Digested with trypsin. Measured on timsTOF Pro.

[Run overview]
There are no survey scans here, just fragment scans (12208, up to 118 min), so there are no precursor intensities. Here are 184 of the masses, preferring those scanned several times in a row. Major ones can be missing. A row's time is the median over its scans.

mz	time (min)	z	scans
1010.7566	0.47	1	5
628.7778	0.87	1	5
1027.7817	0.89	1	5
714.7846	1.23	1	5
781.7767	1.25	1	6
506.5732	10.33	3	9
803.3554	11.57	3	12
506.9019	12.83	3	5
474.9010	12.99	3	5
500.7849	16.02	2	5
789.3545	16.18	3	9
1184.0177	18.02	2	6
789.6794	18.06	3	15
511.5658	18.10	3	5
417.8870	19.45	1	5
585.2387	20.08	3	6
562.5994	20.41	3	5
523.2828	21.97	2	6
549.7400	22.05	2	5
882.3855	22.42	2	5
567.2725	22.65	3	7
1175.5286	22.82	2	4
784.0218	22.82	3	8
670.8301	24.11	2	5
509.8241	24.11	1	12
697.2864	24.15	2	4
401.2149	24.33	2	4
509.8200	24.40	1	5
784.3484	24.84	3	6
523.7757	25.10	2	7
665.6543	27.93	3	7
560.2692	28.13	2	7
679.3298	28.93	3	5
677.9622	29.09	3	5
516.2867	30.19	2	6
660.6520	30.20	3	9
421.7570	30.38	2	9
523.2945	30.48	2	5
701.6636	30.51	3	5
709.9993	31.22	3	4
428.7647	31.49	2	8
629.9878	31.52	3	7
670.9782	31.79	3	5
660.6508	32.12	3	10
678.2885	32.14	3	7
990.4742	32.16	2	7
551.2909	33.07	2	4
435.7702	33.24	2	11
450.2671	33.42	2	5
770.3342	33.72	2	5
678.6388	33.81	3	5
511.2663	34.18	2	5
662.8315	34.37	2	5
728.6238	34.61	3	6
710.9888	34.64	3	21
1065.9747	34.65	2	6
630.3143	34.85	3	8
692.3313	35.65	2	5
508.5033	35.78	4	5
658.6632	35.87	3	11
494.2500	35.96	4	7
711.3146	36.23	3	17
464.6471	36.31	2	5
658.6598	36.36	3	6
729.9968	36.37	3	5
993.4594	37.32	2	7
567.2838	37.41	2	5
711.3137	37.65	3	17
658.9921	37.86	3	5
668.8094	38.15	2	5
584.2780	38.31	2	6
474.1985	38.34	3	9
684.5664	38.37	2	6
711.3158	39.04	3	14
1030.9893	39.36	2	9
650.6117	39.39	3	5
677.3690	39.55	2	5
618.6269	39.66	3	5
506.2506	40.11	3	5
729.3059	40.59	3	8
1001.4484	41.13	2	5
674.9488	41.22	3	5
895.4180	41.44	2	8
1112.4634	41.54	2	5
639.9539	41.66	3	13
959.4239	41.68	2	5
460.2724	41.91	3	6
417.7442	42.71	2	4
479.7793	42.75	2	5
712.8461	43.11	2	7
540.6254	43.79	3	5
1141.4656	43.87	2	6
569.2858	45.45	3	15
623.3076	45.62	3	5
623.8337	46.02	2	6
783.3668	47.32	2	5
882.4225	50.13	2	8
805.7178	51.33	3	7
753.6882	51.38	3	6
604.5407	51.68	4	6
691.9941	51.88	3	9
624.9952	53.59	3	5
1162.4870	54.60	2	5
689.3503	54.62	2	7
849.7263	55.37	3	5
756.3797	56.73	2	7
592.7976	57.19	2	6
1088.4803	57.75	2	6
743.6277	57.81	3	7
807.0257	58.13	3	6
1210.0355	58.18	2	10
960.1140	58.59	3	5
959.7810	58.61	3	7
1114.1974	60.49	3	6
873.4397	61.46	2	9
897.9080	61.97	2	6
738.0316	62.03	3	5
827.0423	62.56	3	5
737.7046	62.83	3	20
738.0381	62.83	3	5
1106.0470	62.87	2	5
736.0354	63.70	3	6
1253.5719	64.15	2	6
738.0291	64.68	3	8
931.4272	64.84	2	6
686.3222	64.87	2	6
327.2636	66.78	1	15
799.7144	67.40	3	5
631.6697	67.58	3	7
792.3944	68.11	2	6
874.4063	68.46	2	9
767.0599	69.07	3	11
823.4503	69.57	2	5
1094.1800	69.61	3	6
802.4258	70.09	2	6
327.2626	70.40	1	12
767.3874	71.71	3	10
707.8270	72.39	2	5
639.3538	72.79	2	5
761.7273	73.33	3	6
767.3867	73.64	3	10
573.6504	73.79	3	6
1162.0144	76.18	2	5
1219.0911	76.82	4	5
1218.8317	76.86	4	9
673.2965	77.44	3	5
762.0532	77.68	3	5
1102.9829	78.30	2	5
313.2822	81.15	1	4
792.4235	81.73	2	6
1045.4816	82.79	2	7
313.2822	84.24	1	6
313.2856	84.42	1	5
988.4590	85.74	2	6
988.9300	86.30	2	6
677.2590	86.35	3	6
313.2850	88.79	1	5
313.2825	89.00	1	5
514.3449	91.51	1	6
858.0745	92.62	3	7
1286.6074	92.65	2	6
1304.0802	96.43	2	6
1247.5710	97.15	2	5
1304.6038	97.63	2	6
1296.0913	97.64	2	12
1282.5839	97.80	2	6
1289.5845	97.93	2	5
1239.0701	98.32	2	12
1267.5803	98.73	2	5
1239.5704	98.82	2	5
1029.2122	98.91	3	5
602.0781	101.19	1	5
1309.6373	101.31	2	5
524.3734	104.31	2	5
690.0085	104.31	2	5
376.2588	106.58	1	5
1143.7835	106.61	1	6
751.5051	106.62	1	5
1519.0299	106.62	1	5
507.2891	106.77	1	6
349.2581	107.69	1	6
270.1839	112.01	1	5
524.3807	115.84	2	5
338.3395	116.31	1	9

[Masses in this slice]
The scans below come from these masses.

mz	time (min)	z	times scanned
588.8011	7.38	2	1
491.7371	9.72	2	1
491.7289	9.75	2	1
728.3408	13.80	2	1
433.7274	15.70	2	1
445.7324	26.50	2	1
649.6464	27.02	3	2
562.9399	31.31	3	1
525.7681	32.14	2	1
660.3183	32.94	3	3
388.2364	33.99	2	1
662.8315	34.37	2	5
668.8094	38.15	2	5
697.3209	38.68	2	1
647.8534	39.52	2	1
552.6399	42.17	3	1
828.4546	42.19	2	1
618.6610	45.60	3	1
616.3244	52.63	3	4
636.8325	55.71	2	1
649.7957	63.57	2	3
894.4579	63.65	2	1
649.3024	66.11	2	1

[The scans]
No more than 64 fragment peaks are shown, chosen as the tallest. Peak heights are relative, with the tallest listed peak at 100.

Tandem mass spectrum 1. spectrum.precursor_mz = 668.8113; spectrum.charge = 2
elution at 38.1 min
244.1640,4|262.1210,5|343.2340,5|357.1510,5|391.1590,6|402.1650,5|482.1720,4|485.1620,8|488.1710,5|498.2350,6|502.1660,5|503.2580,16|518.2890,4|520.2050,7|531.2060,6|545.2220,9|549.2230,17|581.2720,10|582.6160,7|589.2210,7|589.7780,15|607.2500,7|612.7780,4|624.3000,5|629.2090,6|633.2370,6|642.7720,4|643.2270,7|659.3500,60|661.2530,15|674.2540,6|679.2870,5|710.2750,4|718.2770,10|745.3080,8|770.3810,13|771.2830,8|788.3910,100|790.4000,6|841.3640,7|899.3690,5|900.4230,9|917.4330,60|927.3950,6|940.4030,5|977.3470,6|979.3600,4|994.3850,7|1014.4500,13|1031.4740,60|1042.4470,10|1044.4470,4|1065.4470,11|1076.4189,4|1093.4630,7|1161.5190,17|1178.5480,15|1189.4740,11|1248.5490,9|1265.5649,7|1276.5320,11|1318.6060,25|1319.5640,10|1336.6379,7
What it could be:
- ASFNEEGVC(+57.02)VPK, probability 0.99
Assignments:
244.1640	y2
343.2340	y3
391.1590	internal-FNE
503.2580	y4
531.2060	b5-H2O
549.2230	b5
581.2720	y10-NH3^2
589.7780	y10^2
624.3000	y11-H2O^2
659.3500	y6
661.2530	b6-NH3
718.2770	b7-NH3
770.3810	y7-H2O
788.3910	y7
900.4230	y8-NH3
917.4330	y8
977.3470	b9-NH3
994.3850	b9
1014.4500	y9-NH3
1031.4740	y9
1076.4189	b10-NH3
1093.4630	b10
1161.5190	y10-NH3
1178.5480	y10
1248.5490	y11-NH3
1265.5649	y11

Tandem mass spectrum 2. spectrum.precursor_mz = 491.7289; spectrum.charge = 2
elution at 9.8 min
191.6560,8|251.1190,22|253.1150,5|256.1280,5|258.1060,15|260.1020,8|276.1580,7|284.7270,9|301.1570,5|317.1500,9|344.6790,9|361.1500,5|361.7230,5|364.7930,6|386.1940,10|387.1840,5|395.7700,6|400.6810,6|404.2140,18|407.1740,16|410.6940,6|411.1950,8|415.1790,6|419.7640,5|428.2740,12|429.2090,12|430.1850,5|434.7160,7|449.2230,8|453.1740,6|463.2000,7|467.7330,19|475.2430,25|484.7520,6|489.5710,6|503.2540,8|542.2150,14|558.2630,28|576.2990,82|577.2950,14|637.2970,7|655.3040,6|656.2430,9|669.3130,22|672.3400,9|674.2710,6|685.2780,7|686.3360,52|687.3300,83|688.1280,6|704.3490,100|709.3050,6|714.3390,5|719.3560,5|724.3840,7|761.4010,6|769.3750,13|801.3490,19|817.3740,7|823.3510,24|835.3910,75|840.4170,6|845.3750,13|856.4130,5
What it could be:
- FMQTAQEK, probability 0.99
Assignments:
251.1190	a2
258.1060	internal-QE
276.1580	y2
387.1840	y3-NH3
404.2140	y3
407.1740	b3
429.2090	internal-QTAQ
475.2430	y4
576.2990	y5
686.3360	y6-H2O
687.3300	y6-NH3
704.3490	y6
817.3740	y7-H2O
835.3910	y7

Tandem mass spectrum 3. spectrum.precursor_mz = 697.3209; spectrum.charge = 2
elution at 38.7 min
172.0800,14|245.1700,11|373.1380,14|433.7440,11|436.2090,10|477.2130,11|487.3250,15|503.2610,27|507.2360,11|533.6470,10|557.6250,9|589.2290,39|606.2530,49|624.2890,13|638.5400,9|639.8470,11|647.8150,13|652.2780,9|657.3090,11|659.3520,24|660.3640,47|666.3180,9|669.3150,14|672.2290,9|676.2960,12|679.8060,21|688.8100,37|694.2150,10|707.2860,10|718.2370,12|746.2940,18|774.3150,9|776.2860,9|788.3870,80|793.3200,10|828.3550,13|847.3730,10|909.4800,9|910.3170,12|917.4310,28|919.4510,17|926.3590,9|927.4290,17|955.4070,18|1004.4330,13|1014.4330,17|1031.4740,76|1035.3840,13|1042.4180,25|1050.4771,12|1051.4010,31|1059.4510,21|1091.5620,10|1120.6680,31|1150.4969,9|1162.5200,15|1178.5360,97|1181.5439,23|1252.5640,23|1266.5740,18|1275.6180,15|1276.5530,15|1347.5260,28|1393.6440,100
Against scan 1, this peptide measures about 57.02 Da heavier. Recurring here: that scan's y4, y6, y7, y8, y9 and y10. Shifted by that mass: that scan's b5 to 606.2530, b9 to 1051.4010, b10 to 1150.4969.
What it could be:
- (+57.02)-ASFNEEGVC(+57.02)VPK, probability 0.70
Assignments:
477.2130	b4
503.2610	y4
507.2360	y9-H2O^2
589.2290	b5-NH3
606.2530	b5
624.2890	y11-H2O^2
659.3520	y6
688.8100	precursor-NH3^2
774.3150	b7-H2O
788.3870	y7
917.4310	y8
1014.4330	y9-NH3
1031.4740	y9
1051.4010	b9
1150.4969	b10
1178.5360	y10

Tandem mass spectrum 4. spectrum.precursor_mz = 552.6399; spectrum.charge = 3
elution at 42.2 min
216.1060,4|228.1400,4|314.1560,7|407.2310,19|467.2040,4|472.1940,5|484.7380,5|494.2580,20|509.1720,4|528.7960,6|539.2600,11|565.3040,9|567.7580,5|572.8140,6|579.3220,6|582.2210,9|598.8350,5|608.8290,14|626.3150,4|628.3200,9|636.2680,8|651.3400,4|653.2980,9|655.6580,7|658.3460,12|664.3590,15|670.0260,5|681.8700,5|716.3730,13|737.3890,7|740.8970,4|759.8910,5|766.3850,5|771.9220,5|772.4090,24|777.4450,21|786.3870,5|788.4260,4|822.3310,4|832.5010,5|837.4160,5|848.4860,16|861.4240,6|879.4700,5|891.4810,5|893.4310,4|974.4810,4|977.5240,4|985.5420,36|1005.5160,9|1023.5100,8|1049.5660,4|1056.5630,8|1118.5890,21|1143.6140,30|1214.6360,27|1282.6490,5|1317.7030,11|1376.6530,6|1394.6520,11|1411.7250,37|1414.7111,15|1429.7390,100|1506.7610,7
What it could be:
- IINTASAHALVASPYK, probability 0.99
Assignments:
407.2310	y3
494.2580	y4
528.7960	y10^2
565.3040	y5
598.8350	y12-H2O^2
658.3460	y13^2
664.3590	y6
771.9220	y15^2
777.4450	y7
848.4860	y8
879.4700	b9
985.5420	y9
1056.5630	y10
1143.6140	y11
1214.6360	y12
1411.7250	y14-H2O
1429.7390	y14

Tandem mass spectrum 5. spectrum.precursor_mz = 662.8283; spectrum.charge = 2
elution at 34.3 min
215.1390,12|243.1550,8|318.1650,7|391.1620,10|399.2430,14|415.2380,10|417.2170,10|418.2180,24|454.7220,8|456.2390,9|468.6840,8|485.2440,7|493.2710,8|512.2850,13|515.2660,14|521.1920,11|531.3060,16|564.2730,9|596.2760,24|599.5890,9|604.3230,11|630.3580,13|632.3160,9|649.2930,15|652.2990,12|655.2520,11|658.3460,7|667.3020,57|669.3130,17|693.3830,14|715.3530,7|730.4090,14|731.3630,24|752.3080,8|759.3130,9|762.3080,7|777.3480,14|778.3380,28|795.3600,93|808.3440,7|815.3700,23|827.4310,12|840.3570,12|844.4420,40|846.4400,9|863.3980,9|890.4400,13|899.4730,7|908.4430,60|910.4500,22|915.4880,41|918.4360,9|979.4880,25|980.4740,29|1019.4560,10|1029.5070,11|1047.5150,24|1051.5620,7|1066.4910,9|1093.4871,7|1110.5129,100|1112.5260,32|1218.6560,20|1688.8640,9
What it could be:
- TLMALQASTM(+15.99)NK, probability 0.99
Assignments:
215.1390	b2
391.1620	y3-NH3
417.2170	b4
454.7220	y8^2
512.2850	b5-H2O
596.2760	y5
630.3580	a6
649.2930	y6-H2O
658.3460	b6
667.3020	y6
731.3630	y7-CH4SO
777.3480	y7-H2O
778.3380	y7-NH3
795.3600	y7
844.4420	y8-CH4SO
890.4400	y8-H2O
899.4730	b9-H2O
908.4430	y8
915.4880	y9-CH4SO
979.4880	y9
1093.4871	y10-NH3
1110.5129	y10

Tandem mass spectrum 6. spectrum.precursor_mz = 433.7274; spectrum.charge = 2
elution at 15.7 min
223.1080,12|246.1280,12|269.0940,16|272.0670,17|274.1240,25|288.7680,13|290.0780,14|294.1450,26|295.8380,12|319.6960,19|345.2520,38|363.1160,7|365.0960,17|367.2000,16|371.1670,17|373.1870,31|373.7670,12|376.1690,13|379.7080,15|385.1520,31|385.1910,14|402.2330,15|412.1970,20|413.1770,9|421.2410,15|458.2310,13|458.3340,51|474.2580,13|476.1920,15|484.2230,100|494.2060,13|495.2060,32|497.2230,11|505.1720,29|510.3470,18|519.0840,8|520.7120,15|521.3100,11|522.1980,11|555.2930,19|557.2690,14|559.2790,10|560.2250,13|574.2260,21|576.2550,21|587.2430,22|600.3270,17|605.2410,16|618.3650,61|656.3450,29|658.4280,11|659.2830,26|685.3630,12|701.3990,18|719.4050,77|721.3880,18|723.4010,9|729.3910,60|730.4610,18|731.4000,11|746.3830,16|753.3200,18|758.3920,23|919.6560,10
What it could be:
- M(+15.99)TC(+57.02)IVVK, probability 0.95
Assignments:
345.2520	y3
458.3340	y4
522.1980	b4
618.3650	y5
656.3450	b6-CH4SO
701.3990	y6-H2O
719.4050	y6

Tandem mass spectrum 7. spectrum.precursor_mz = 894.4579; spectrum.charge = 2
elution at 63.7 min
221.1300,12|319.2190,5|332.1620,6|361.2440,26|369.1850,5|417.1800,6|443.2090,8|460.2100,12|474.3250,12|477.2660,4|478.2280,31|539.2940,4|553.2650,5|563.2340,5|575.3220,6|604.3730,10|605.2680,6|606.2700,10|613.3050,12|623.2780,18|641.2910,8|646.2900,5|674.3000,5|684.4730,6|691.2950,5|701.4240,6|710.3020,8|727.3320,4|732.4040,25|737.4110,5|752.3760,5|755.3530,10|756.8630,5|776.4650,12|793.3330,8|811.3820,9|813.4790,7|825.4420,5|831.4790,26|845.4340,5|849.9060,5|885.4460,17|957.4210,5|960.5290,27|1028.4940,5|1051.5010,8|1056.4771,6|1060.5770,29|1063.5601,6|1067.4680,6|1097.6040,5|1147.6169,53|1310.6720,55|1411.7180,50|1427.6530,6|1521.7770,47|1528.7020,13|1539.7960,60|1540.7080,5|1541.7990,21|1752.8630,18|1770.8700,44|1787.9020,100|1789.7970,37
What it could be:
- TFQTYSTQVEEITLK, probability 0.99
Assignments:
221.1300	a2
361.2440	y3
460.2100	b4-H2O
474.3250	y4
478.2280	b4
623.2780	b5-H2O
641.2910	b5
710.3020	b6-H2O
732.4040	y6
813.4790	y7-H2O
831.4790	y7
885.4460	precursor-H2O^2
957.4210	b8
1028.4940	a9
1056.4771	b9
1060.5770	y9
1147.6169	y10
1310.6720	y11
1411.7180	y12
1427.6530	b12
1521.7770	y13-H2O
1528.7020	b13
1539.7960	y13
1787.9020	precursor

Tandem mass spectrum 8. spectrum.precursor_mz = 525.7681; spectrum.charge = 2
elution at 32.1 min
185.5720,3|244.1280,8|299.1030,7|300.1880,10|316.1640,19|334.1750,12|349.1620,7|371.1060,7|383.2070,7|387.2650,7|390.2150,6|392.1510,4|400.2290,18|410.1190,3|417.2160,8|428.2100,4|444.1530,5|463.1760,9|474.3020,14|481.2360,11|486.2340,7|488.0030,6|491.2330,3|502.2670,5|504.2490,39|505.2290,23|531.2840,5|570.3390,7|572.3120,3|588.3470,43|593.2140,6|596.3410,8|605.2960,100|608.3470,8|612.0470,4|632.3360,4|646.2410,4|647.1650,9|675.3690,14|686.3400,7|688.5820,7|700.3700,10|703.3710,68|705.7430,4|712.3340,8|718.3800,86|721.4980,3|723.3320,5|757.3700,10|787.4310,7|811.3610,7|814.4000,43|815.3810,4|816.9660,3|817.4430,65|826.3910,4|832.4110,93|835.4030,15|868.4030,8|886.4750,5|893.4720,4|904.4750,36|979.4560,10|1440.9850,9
What it could be:
- AFEDNSLVR, probability 0.99
Assignments:
300.1880	internal-SLV
387.2650	y3
463.1760	b4
474.3020	y4
481.2360	y8-H2O^2
570.3390	y5-H2O
588.3470	y5
646.2410	b6-H2O
686.3400	y6-NH3
703.3710	y6
814.4000	y7-H2O
815.3810	y7-NH3
832.4110	y7

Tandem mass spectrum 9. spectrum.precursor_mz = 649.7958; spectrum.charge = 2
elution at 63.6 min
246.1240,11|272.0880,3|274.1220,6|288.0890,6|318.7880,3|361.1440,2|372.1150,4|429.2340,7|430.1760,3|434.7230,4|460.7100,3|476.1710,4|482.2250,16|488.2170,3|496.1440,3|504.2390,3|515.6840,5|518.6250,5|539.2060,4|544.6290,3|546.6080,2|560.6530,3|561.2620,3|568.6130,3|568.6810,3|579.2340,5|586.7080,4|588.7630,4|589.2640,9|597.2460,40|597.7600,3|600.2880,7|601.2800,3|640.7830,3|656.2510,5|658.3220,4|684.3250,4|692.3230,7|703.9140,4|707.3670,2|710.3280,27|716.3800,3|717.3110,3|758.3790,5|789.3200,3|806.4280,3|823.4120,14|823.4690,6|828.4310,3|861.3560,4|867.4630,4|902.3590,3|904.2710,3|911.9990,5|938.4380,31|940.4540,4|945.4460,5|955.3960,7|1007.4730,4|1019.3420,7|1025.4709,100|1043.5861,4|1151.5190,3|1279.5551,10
What it could be:
- SWSDLLN(+0.98)GDYK, probability 0.99
Assignments:
246.1240	a2
274.1220	b2
361.1440	b3
429.2340	internal-SDLL
460.7100	y8-H2O^2
476.1710	b4
482.2250	y4
504.2390	y9-H2O^2
561.2620	a5
579.2340	y5-H2O
589.2640	b5
597.2460	y5
597.7600	y10-NH3^2
640.7830	precursor-H2O^2
684.3250	b6-H2O
692.3230	y6-H2O
710.3280	y6
823.4120	y7
938.4380	y8
1007.4730	y9-H2O
1025.4709	y9

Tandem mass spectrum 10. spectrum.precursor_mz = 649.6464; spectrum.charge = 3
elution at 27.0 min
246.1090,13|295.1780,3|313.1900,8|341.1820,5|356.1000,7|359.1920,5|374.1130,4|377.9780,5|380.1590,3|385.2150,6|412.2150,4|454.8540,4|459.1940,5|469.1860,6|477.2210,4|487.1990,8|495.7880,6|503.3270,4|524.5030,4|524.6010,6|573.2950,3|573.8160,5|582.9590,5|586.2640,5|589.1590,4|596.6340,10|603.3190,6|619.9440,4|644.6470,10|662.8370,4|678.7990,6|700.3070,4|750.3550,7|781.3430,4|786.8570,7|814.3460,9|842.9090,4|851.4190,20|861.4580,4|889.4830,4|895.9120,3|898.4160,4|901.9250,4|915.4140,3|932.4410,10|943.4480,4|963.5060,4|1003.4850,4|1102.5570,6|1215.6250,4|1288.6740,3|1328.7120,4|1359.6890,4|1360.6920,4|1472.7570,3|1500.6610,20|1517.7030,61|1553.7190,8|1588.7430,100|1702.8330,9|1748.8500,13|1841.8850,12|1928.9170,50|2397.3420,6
What it could be: unassigned

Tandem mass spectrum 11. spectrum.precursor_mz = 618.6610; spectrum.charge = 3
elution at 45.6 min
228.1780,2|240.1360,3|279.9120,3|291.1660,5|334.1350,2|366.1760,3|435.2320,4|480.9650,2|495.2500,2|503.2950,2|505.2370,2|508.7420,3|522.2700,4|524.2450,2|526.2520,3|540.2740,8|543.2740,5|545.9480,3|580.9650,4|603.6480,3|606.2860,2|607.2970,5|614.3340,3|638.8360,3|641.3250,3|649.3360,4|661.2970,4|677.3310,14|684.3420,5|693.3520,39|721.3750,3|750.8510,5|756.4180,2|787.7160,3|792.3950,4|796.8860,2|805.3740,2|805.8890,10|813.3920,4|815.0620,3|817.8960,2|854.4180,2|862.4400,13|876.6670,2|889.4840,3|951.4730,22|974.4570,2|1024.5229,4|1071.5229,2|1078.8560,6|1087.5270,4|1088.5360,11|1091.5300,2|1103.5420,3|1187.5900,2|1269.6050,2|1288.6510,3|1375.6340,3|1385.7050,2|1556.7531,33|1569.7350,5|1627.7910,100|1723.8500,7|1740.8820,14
What it could be:
- LLAGNPTVHPDTLYAGSK, probability 0.99
Assignments:
291.1660	y3
435.2320	internal-PTVH
543.2740	y16^3
580.9650	y17^3
684.3420	y13-H2O^2
693.3520	y13^2
721.3750	y7-H2O
805.8890	y16-NH3^2
854.4180	y8
862.4400	y17-NH3^2
951.4730	y9
1071.5229	y10-NH3
1088.5360	y10
1187.5900	y11
1288.6510	y12
1385.7050	y13
1556.7531	y15
1627.7910	y16
1723.8500	y17-NH3
1740.8820	y17

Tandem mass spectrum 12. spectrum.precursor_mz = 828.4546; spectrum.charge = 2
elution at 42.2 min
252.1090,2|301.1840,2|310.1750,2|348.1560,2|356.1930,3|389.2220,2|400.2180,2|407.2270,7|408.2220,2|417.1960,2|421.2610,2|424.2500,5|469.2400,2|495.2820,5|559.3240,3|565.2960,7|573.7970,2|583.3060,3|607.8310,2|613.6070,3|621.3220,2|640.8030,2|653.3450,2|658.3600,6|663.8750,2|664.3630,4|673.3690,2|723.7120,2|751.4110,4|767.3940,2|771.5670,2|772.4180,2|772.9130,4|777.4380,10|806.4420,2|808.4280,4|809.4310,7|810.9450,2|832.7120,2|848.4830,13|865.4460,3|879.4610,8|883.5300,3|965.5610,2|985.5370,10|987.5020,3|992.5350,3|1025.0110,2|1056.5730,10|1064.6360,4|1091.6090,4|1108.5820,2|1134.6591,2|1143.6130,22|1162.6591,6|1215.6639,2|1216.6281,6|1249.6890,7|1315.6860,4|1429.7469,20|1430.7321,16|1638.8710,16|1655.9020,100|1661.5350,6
Same neutral mass as scan 4, in a different charge state and at about the same time. Recurring here: scan 4's y6, y7, y8, y9, y10, y11, y13^2 and y14.
What it could be:
- IINTASAHALVASPYK, probability 0.99
Assignments:
310.1750	y2
348.1560	internal-SPY
400.2180	internal-INTA
407.2270	y3
424.2500	b4-H2O
565.2960	y5
583.3060	b6-NH3
607.8310	y12^2
658.3600	y13^2
664.3630	y6
777.4380	y7
808.4280	b8
848.4830	y8
879.4610	b9
985.5370	y9
992.5350	b10
1056.5730	y10
1091.6090	b11
1134.6591	a12
1143.6130	y11
1162.6591	b12
1249.6890	b13
1315.6860	y13
1429.7469	y14
1655.9020	precursor

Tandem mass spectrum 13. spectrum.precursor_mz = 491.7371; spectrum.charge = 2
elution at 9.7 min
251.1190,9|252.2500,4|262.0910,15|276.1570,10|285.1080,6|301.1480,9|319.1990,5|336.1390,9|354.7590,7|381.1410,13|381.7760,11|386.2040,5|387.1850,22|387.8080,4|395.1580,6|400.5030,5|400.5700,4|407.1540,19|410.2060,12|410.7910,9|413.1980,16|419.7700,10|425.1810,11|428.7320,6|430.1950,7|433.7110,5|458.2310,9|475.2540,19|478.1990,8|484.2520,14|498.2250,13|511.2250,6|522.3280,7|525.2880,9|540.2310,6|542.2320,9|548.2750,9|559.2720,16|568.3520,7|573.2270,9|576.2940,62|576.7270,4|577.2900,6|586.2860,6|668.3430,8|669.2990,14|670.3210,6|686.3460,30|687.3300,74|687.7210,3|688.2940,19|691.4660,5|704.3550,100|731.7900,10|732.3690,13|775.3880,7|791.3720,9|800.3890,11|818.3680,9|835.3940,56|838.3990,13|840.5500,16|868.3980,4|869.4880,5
The same precursor as scan 2 and at about the same time. Recurring here: that scan's y2, y4, y5, y6 and y7.
What it could be:
- FMQTAQEK, probability 0.99
Assignments:
251.1190	a2
276.1570	y2
301.1480	internal-QTA
386.2040	y3-H2O
387.1850	y3-NH3
430.1950	internal-TAQE
458.2310	y4-NH3
475.2540	y4
559.2720	y5-NH3
576.2940	y5
686.3460	y6-H2O
687.3300	y6-NH3
704.3550	y6
818.3680	y7-NH3
835.3940	y7

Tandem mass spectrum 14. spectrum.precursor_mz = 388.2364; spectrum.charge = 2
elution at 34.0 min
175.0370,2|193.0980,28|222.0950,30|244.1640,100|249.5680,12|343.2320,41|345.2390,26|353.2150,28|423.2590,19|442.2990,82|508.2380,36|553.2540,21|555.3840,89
What it could be:
- GYLVVPK, probability 0.99
Assignments:
193.0980	a2
244.1640	y2
343.2320	y3
442.2990	y4
555.3840	y5

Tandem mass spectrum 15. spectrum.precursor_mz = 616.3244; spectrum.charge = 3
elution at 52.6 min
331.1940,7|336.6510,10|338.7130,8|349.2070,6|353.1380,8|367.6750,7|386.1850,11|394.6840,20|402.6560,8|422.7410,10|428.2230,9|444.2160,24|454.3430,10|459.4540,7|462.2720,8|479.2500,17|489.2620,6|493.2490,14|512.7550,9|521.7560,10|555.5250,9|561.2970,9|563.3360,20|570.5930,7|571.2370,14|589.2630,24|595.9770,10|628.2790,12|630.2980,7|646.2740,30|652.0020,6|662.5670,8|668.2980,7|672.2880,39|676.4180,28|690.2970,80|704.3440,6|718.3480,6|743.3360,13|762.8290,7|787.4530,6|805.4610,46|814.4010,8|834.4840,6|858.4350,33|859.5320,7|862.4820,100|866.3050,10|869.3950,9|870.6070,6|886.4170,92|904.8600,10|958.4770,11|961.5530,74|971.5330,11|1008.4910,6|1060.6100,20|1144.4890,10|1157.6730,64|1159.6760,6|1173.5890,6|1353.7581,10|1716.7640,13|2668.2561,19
What it could be:
- DRESTTPVVGEITLTTK, probability 0.99
Assignments:
331.1940	y3-H2O
336.6510	b6-H2O^2
338.7130	y6^2
349.2070	y3
422.7410	y8-H2O^2
493.2490	b9^2
512.7550	b10-H2O^2
521.7560	b10^2
563.3360	y5
571.2370	b5-H2O
589.2630	b5
672.2880	b6-H2O
676.4180	y6
690.2970	b6
787.4530	y7-H2O
805.4610	y7
862.4820	y8
869.3950	b8-NH3
886.4170	b8
961.5530	y9
1060.6100	y10
1157.6730	y11

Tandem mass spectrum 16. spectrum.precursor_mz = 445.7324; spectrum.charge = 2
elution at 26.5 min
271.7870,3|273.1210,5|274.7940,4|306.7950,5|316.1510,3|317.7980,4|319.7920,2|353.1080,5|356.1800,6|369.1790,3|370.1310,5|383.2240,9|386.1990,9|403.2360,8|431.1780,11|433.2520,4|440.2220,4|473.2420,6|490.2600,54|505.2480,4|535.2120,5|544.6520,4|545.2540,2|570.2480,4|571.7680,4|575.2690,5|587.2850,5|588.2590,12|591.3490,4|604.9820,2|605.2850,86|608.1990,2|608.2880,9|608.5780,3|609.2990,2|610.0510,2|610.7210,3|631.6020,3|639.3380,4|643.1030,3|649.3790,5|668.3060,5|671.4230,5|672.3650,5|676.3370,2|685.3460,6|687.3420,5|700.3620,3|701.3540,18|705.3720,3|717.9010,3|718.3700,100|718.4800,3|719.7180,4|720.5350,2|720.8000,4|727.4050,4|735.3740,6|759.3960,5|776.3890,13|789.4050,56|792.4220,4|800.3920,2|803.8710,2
What it could be:
- TALDSLDR, probability 0.99
Assignments:
273.1210	y2-NH3
316.1510	internal-LDS
386.1990	y3-NH3
431.1780	internal-DSLD
490.2600	y4
587.2850	y5-H2O
588.2590	y5-NH3
605.2850	y5
700.3620	y6-H2O
701.3540	y6-NH3
718.3700	y6
789.4050	y7

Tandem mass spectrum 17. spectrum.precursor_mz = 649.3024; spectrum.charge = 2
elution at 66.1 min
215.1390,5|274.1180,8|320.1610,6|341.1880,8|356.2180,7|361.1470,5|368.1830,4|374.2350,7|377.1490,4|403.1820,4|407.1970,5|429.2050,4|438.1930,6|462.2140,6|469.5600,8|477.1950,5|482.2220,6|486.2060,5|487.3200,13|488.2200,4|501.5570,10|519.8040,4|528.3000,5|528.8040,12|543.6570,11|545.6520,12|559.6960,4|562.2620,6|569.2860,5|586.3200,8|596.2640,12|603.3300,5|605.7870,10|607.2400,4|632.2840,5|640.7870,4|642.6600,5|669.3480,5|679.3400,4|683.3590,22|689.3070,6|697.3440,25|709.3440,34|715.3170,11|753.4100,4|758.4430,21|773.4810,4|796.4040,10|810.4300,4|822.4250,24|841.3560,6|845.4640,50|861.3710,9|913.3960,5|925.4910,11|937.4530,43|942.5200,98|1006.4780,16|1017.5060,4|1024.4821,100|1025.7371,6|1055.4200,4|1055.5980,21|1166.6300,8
Against scan 9, this peptide measures about 0.99 Da lighter. Recurring here: scan 9's b2, b3 and y4. Moved by the same mass: that scan's y5 to 596.2640, y6 to 709.3440, y7 to 822.4250, y8 to 937.4530, y9 to 1024.4821.
What it could be:
- SWSDLLNGDYK, probability 0.99
Assignments:
274.1180	b2
361.1470	b3
482.2220	y4
596.2640	y5
605.7870	y10^2
640.7870	precursor-NH3^2
709.3440	y6
822.4250	y7
937.4530	y8
1006.4780	y9-H2O
1024.4821	y9

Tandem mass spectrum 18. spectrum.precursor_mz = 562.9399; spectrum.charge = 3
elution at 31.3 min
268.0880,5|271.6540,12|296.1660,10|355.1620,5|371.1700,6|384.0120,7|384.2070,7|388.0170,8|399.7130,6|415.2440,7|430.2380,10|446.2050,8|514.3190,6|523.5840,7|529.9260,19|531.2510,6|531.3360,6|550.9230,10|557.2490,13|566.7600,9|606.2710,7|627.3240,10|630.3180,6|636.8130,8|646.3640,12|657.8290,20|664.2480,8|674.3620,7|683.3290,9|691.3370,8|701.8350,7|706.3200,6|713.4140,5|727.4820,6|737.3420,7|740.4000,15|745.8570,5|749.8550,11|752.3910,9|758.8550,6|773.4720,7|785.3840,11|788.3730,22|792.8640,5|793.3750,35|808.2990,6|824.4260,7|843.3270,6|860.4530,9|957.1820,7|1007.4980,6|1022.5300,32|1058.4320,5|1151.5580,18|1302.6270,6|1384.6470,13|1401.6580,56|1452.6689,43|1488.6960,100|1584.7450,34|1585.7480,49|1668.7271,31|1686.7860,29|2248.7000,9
What it could be:
- TPSSYEYNVDVTRR, probability 0.99
Assignments:
355.1620	b4-H2O
415.2440	y3-NH3
430.2380	y7^2
514.3190	y4-NH3
531.3360	y4
646.3640	y5
657.8290	y10^2
793.3750	y13^2
1022.5300	y8
1151.5580	y9
1384.6470	y11-NH3
1401.6580	y11
1488.6960	y12
1585.7480	y13
1686.7860	precursor

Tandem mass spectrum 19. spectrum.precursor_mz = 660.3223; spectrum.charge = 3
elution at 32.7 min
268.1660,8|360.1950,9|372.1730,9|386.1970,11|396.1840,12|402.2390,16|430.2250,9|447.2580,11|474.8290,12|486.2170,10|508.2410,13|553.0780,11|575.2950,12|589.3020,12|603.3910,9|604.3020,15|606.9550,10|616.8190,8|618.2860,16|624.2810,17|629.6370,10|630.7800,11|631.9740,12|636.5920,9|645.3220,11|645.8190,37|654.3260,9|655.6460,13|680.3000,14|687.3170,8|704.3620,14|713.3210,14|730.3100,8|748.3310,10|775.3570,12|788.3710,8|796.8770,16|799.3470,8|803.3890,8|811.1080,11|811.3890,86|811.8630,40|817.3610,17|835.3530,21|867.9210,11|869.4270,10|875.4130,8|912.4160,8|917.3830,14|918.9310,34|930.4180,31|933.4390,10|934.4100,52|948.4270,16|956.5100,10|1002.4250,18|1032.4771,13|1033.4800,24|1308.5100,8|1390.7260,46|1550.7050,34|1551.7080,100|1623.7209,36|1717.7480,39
What it could be: none found

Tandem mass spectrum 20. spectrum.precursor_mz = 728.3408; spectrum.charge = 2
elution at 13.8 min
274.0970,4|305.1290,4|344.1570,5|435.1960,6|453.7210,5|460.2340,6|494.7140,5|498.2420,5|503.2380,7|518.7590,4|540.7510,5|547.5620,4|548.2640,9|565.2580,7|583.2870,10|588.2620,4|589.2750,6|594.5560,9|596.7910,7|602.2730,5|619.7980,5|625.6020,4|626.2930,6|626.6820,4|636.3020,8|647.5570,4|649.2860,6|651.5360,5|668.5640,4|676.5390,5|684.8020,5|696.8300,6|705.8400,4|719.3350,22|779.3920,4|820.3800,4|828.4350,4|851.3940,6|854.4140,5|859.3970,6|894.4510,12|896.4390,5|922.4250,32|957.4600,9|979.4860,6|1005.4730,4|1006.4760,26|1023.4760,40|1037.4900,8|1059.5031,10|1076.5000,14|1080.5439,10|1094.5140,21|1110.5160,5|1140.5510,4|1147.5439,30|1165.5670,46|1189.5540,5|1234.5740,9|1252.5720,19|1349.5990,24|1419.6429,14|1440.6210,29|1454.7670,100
What it could be:
- SRAYSASQATAASNA, probability 0.99
Assignments:
274.0970	y3-NH3
344.1570	y4-H2O
460.2340	b4-H2O
503.2380	b10-H2O^2
565.2580	b5
583.2870	b12^2
588.2620	y7-NH3
636.3020	b6
719.3350	precursor-H2O^2
820.3800	y9
851.3940	b8
922.4250	b9
1005.4730	b10-H2O
1006.4760	b10-NH3
1023.4760	b10
1076.5000	b11-H2O
1094.5140	b11
1147.5439	b12-H2O
1165.5670	b12
1234.5740	b13-H2O
1252.5720	b13
1349.5990	b14-NH3

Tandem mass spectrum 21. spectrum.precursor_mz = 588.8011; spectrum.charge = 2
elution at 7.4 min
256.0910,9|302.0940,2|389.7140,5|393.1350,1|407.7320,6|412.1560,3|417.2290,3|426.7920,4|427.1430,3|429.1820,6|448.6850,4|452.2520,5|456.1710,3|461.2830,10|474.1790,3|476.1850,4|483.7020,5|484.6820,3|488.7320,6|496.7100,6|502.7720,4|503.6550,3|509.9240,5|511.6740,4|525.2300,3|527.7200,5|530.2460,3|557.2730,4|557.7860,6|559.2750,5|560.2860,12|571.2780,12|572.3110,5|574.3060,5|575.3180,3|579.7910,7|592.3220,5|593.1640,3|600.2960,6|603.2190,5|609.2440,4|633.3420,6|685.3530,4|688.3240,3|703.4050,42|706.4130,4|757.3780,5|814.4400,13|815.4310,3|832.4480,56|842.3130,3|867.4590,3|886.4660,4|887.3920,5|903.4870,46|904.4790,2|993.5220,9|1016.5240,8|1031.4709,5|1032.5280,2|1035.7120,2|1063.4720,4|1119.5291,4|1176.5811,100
What it could be:
- GSEAELESARK, probability 0.90
Assignments:
256.0910	b3-H2O
407.7320	y7-H2O^2
452.2520	y8^2
456.1710	b5-H2O
461.2830	y4
474.1790	b5
560.2860	y10^2
572.3110	y5-H2O
579.7910	precursor-H2O^2
703.4050	y6
814.4400	y7-H2O
815.4310	y7-NH3
832.4480	y7
886.4660	y8-NH3
903.4870	y8
1032.5280	y9
1176.5811	precursor

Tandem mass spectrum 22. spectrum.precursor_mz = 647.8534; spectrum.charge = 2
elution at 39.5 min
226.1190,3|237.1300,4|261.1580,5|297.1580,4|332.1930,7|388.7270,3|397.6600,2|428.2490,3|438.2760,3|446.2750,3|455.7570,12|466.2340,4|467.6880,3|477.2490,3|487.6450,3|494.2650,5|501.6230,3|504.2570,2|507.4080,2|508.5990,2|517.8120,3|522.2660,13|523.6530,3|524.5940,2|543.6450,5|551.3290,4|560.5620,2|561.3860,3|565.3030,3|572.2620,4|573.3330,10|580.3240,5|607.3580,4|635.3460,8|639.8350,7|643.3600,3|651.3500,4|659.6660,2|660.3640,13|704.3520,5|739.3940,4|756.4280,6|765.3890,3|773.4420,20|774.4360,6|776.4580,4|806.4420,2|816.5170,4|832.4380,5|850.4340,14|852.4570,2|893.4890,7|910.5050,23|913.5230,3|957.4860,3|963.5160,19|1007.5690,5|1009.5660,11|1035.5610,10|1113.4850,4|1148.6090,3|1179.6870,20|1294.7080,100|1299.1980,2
What it could be:
- DGLVHISQIANK, probability 0.99
Assignments:
261.1580	y2
332.1930	y3
428.2490	y4-NH3
455.7570	y8^2
504.2570	b5-H2O
522.2660	b5
573.3330	y5
635.3460	b6
660.3640	y6
756.4280	y7-NH3
773.4420	y7
832.4380	b8-H2O
850.4340	b8
893.4890	y8-NH3
910.5050	y8
963.5160	b9
1009.5660	y9
1148.6090	b11
1179.6870	y11
1294.7080	precursor

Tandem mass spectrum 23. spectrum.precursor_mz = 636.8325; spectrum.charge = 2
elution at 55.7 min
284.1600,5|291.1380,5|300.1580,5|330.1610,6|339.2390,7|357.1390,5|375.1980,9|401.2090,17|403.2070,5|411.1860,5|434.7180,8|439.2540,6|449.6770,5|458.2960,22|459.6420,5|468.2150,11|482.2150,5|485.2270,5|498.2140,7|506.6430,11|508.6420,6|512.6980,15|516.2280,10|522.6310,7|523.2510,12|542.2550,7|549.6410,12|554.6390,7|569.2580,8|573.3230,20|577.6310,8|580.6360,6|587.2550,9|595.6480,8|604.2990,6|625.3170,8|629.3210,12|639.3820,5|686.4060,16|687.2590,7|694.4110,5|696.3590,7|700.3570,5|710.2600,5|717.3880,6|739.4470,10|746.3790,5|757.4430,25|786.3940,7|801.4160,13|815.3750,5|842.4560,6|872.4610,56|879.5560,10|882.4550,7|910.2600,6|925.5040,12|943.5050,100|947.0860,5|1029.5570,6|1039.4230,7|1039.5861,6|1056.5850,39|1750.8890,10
What it could be:
- SEIADAIDPIKT, probability 0.99
Assignments:
330.1610	b3
339.2390	internal-PIK
439.2540	internal-IDPI
458.2960	y4
498.2140	b5-H2O
516.2280	b5
569.2580	b6-H2O
573.3230	y5
686.4060	y6
757.4430	y7
815.3750	b8
872.4610	y8
925.5040	y9-H2O
943.5050	y9
1056.5850	y10

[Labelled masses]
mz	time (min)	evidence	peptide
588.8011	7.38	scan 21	GSEAELESARK
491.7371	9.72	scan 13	FMQTAQEK
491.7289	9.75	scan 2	FMQTAQEK
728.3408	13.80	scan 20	SRAYSASQATAASNA
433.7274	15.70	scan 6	M(+15.99)TC(+57.02)IVVK
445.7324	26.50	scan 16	TALDSLDR
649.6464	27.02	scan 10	not assigned
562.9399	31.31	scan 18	TPSSYEYNVDVTRR
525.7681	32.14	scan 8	AFEDNSLVR
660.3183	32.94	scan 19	not assigned
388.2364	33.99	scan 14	GYLVVPK
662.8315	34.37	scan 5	TLMALQASTM(+15.99)NK
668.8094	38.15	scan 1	ASFNEEGVC(+57.02)VPK
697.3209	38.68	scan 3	(+57.02)-ASFNEEGVC(+57.02)VPK (uncertain)
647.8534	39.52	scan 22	DGLVHISQIANK
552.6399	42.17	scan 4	IINTASAHALVASPYK
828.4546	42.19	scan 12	IINTASAHALVASPYK
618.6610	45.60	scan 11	LLAGNPTVHPDTLYAGSK
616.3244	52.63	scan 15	DRESTTPVVGEITLTTK
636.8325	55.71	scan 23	SEIADAIDPIKT
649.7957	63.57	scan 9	SWSDLLN(+0.98)GDYK
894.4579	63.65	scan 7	TFQTYSTQVEEITLK
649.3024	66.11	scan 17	SWSDLLNGDYK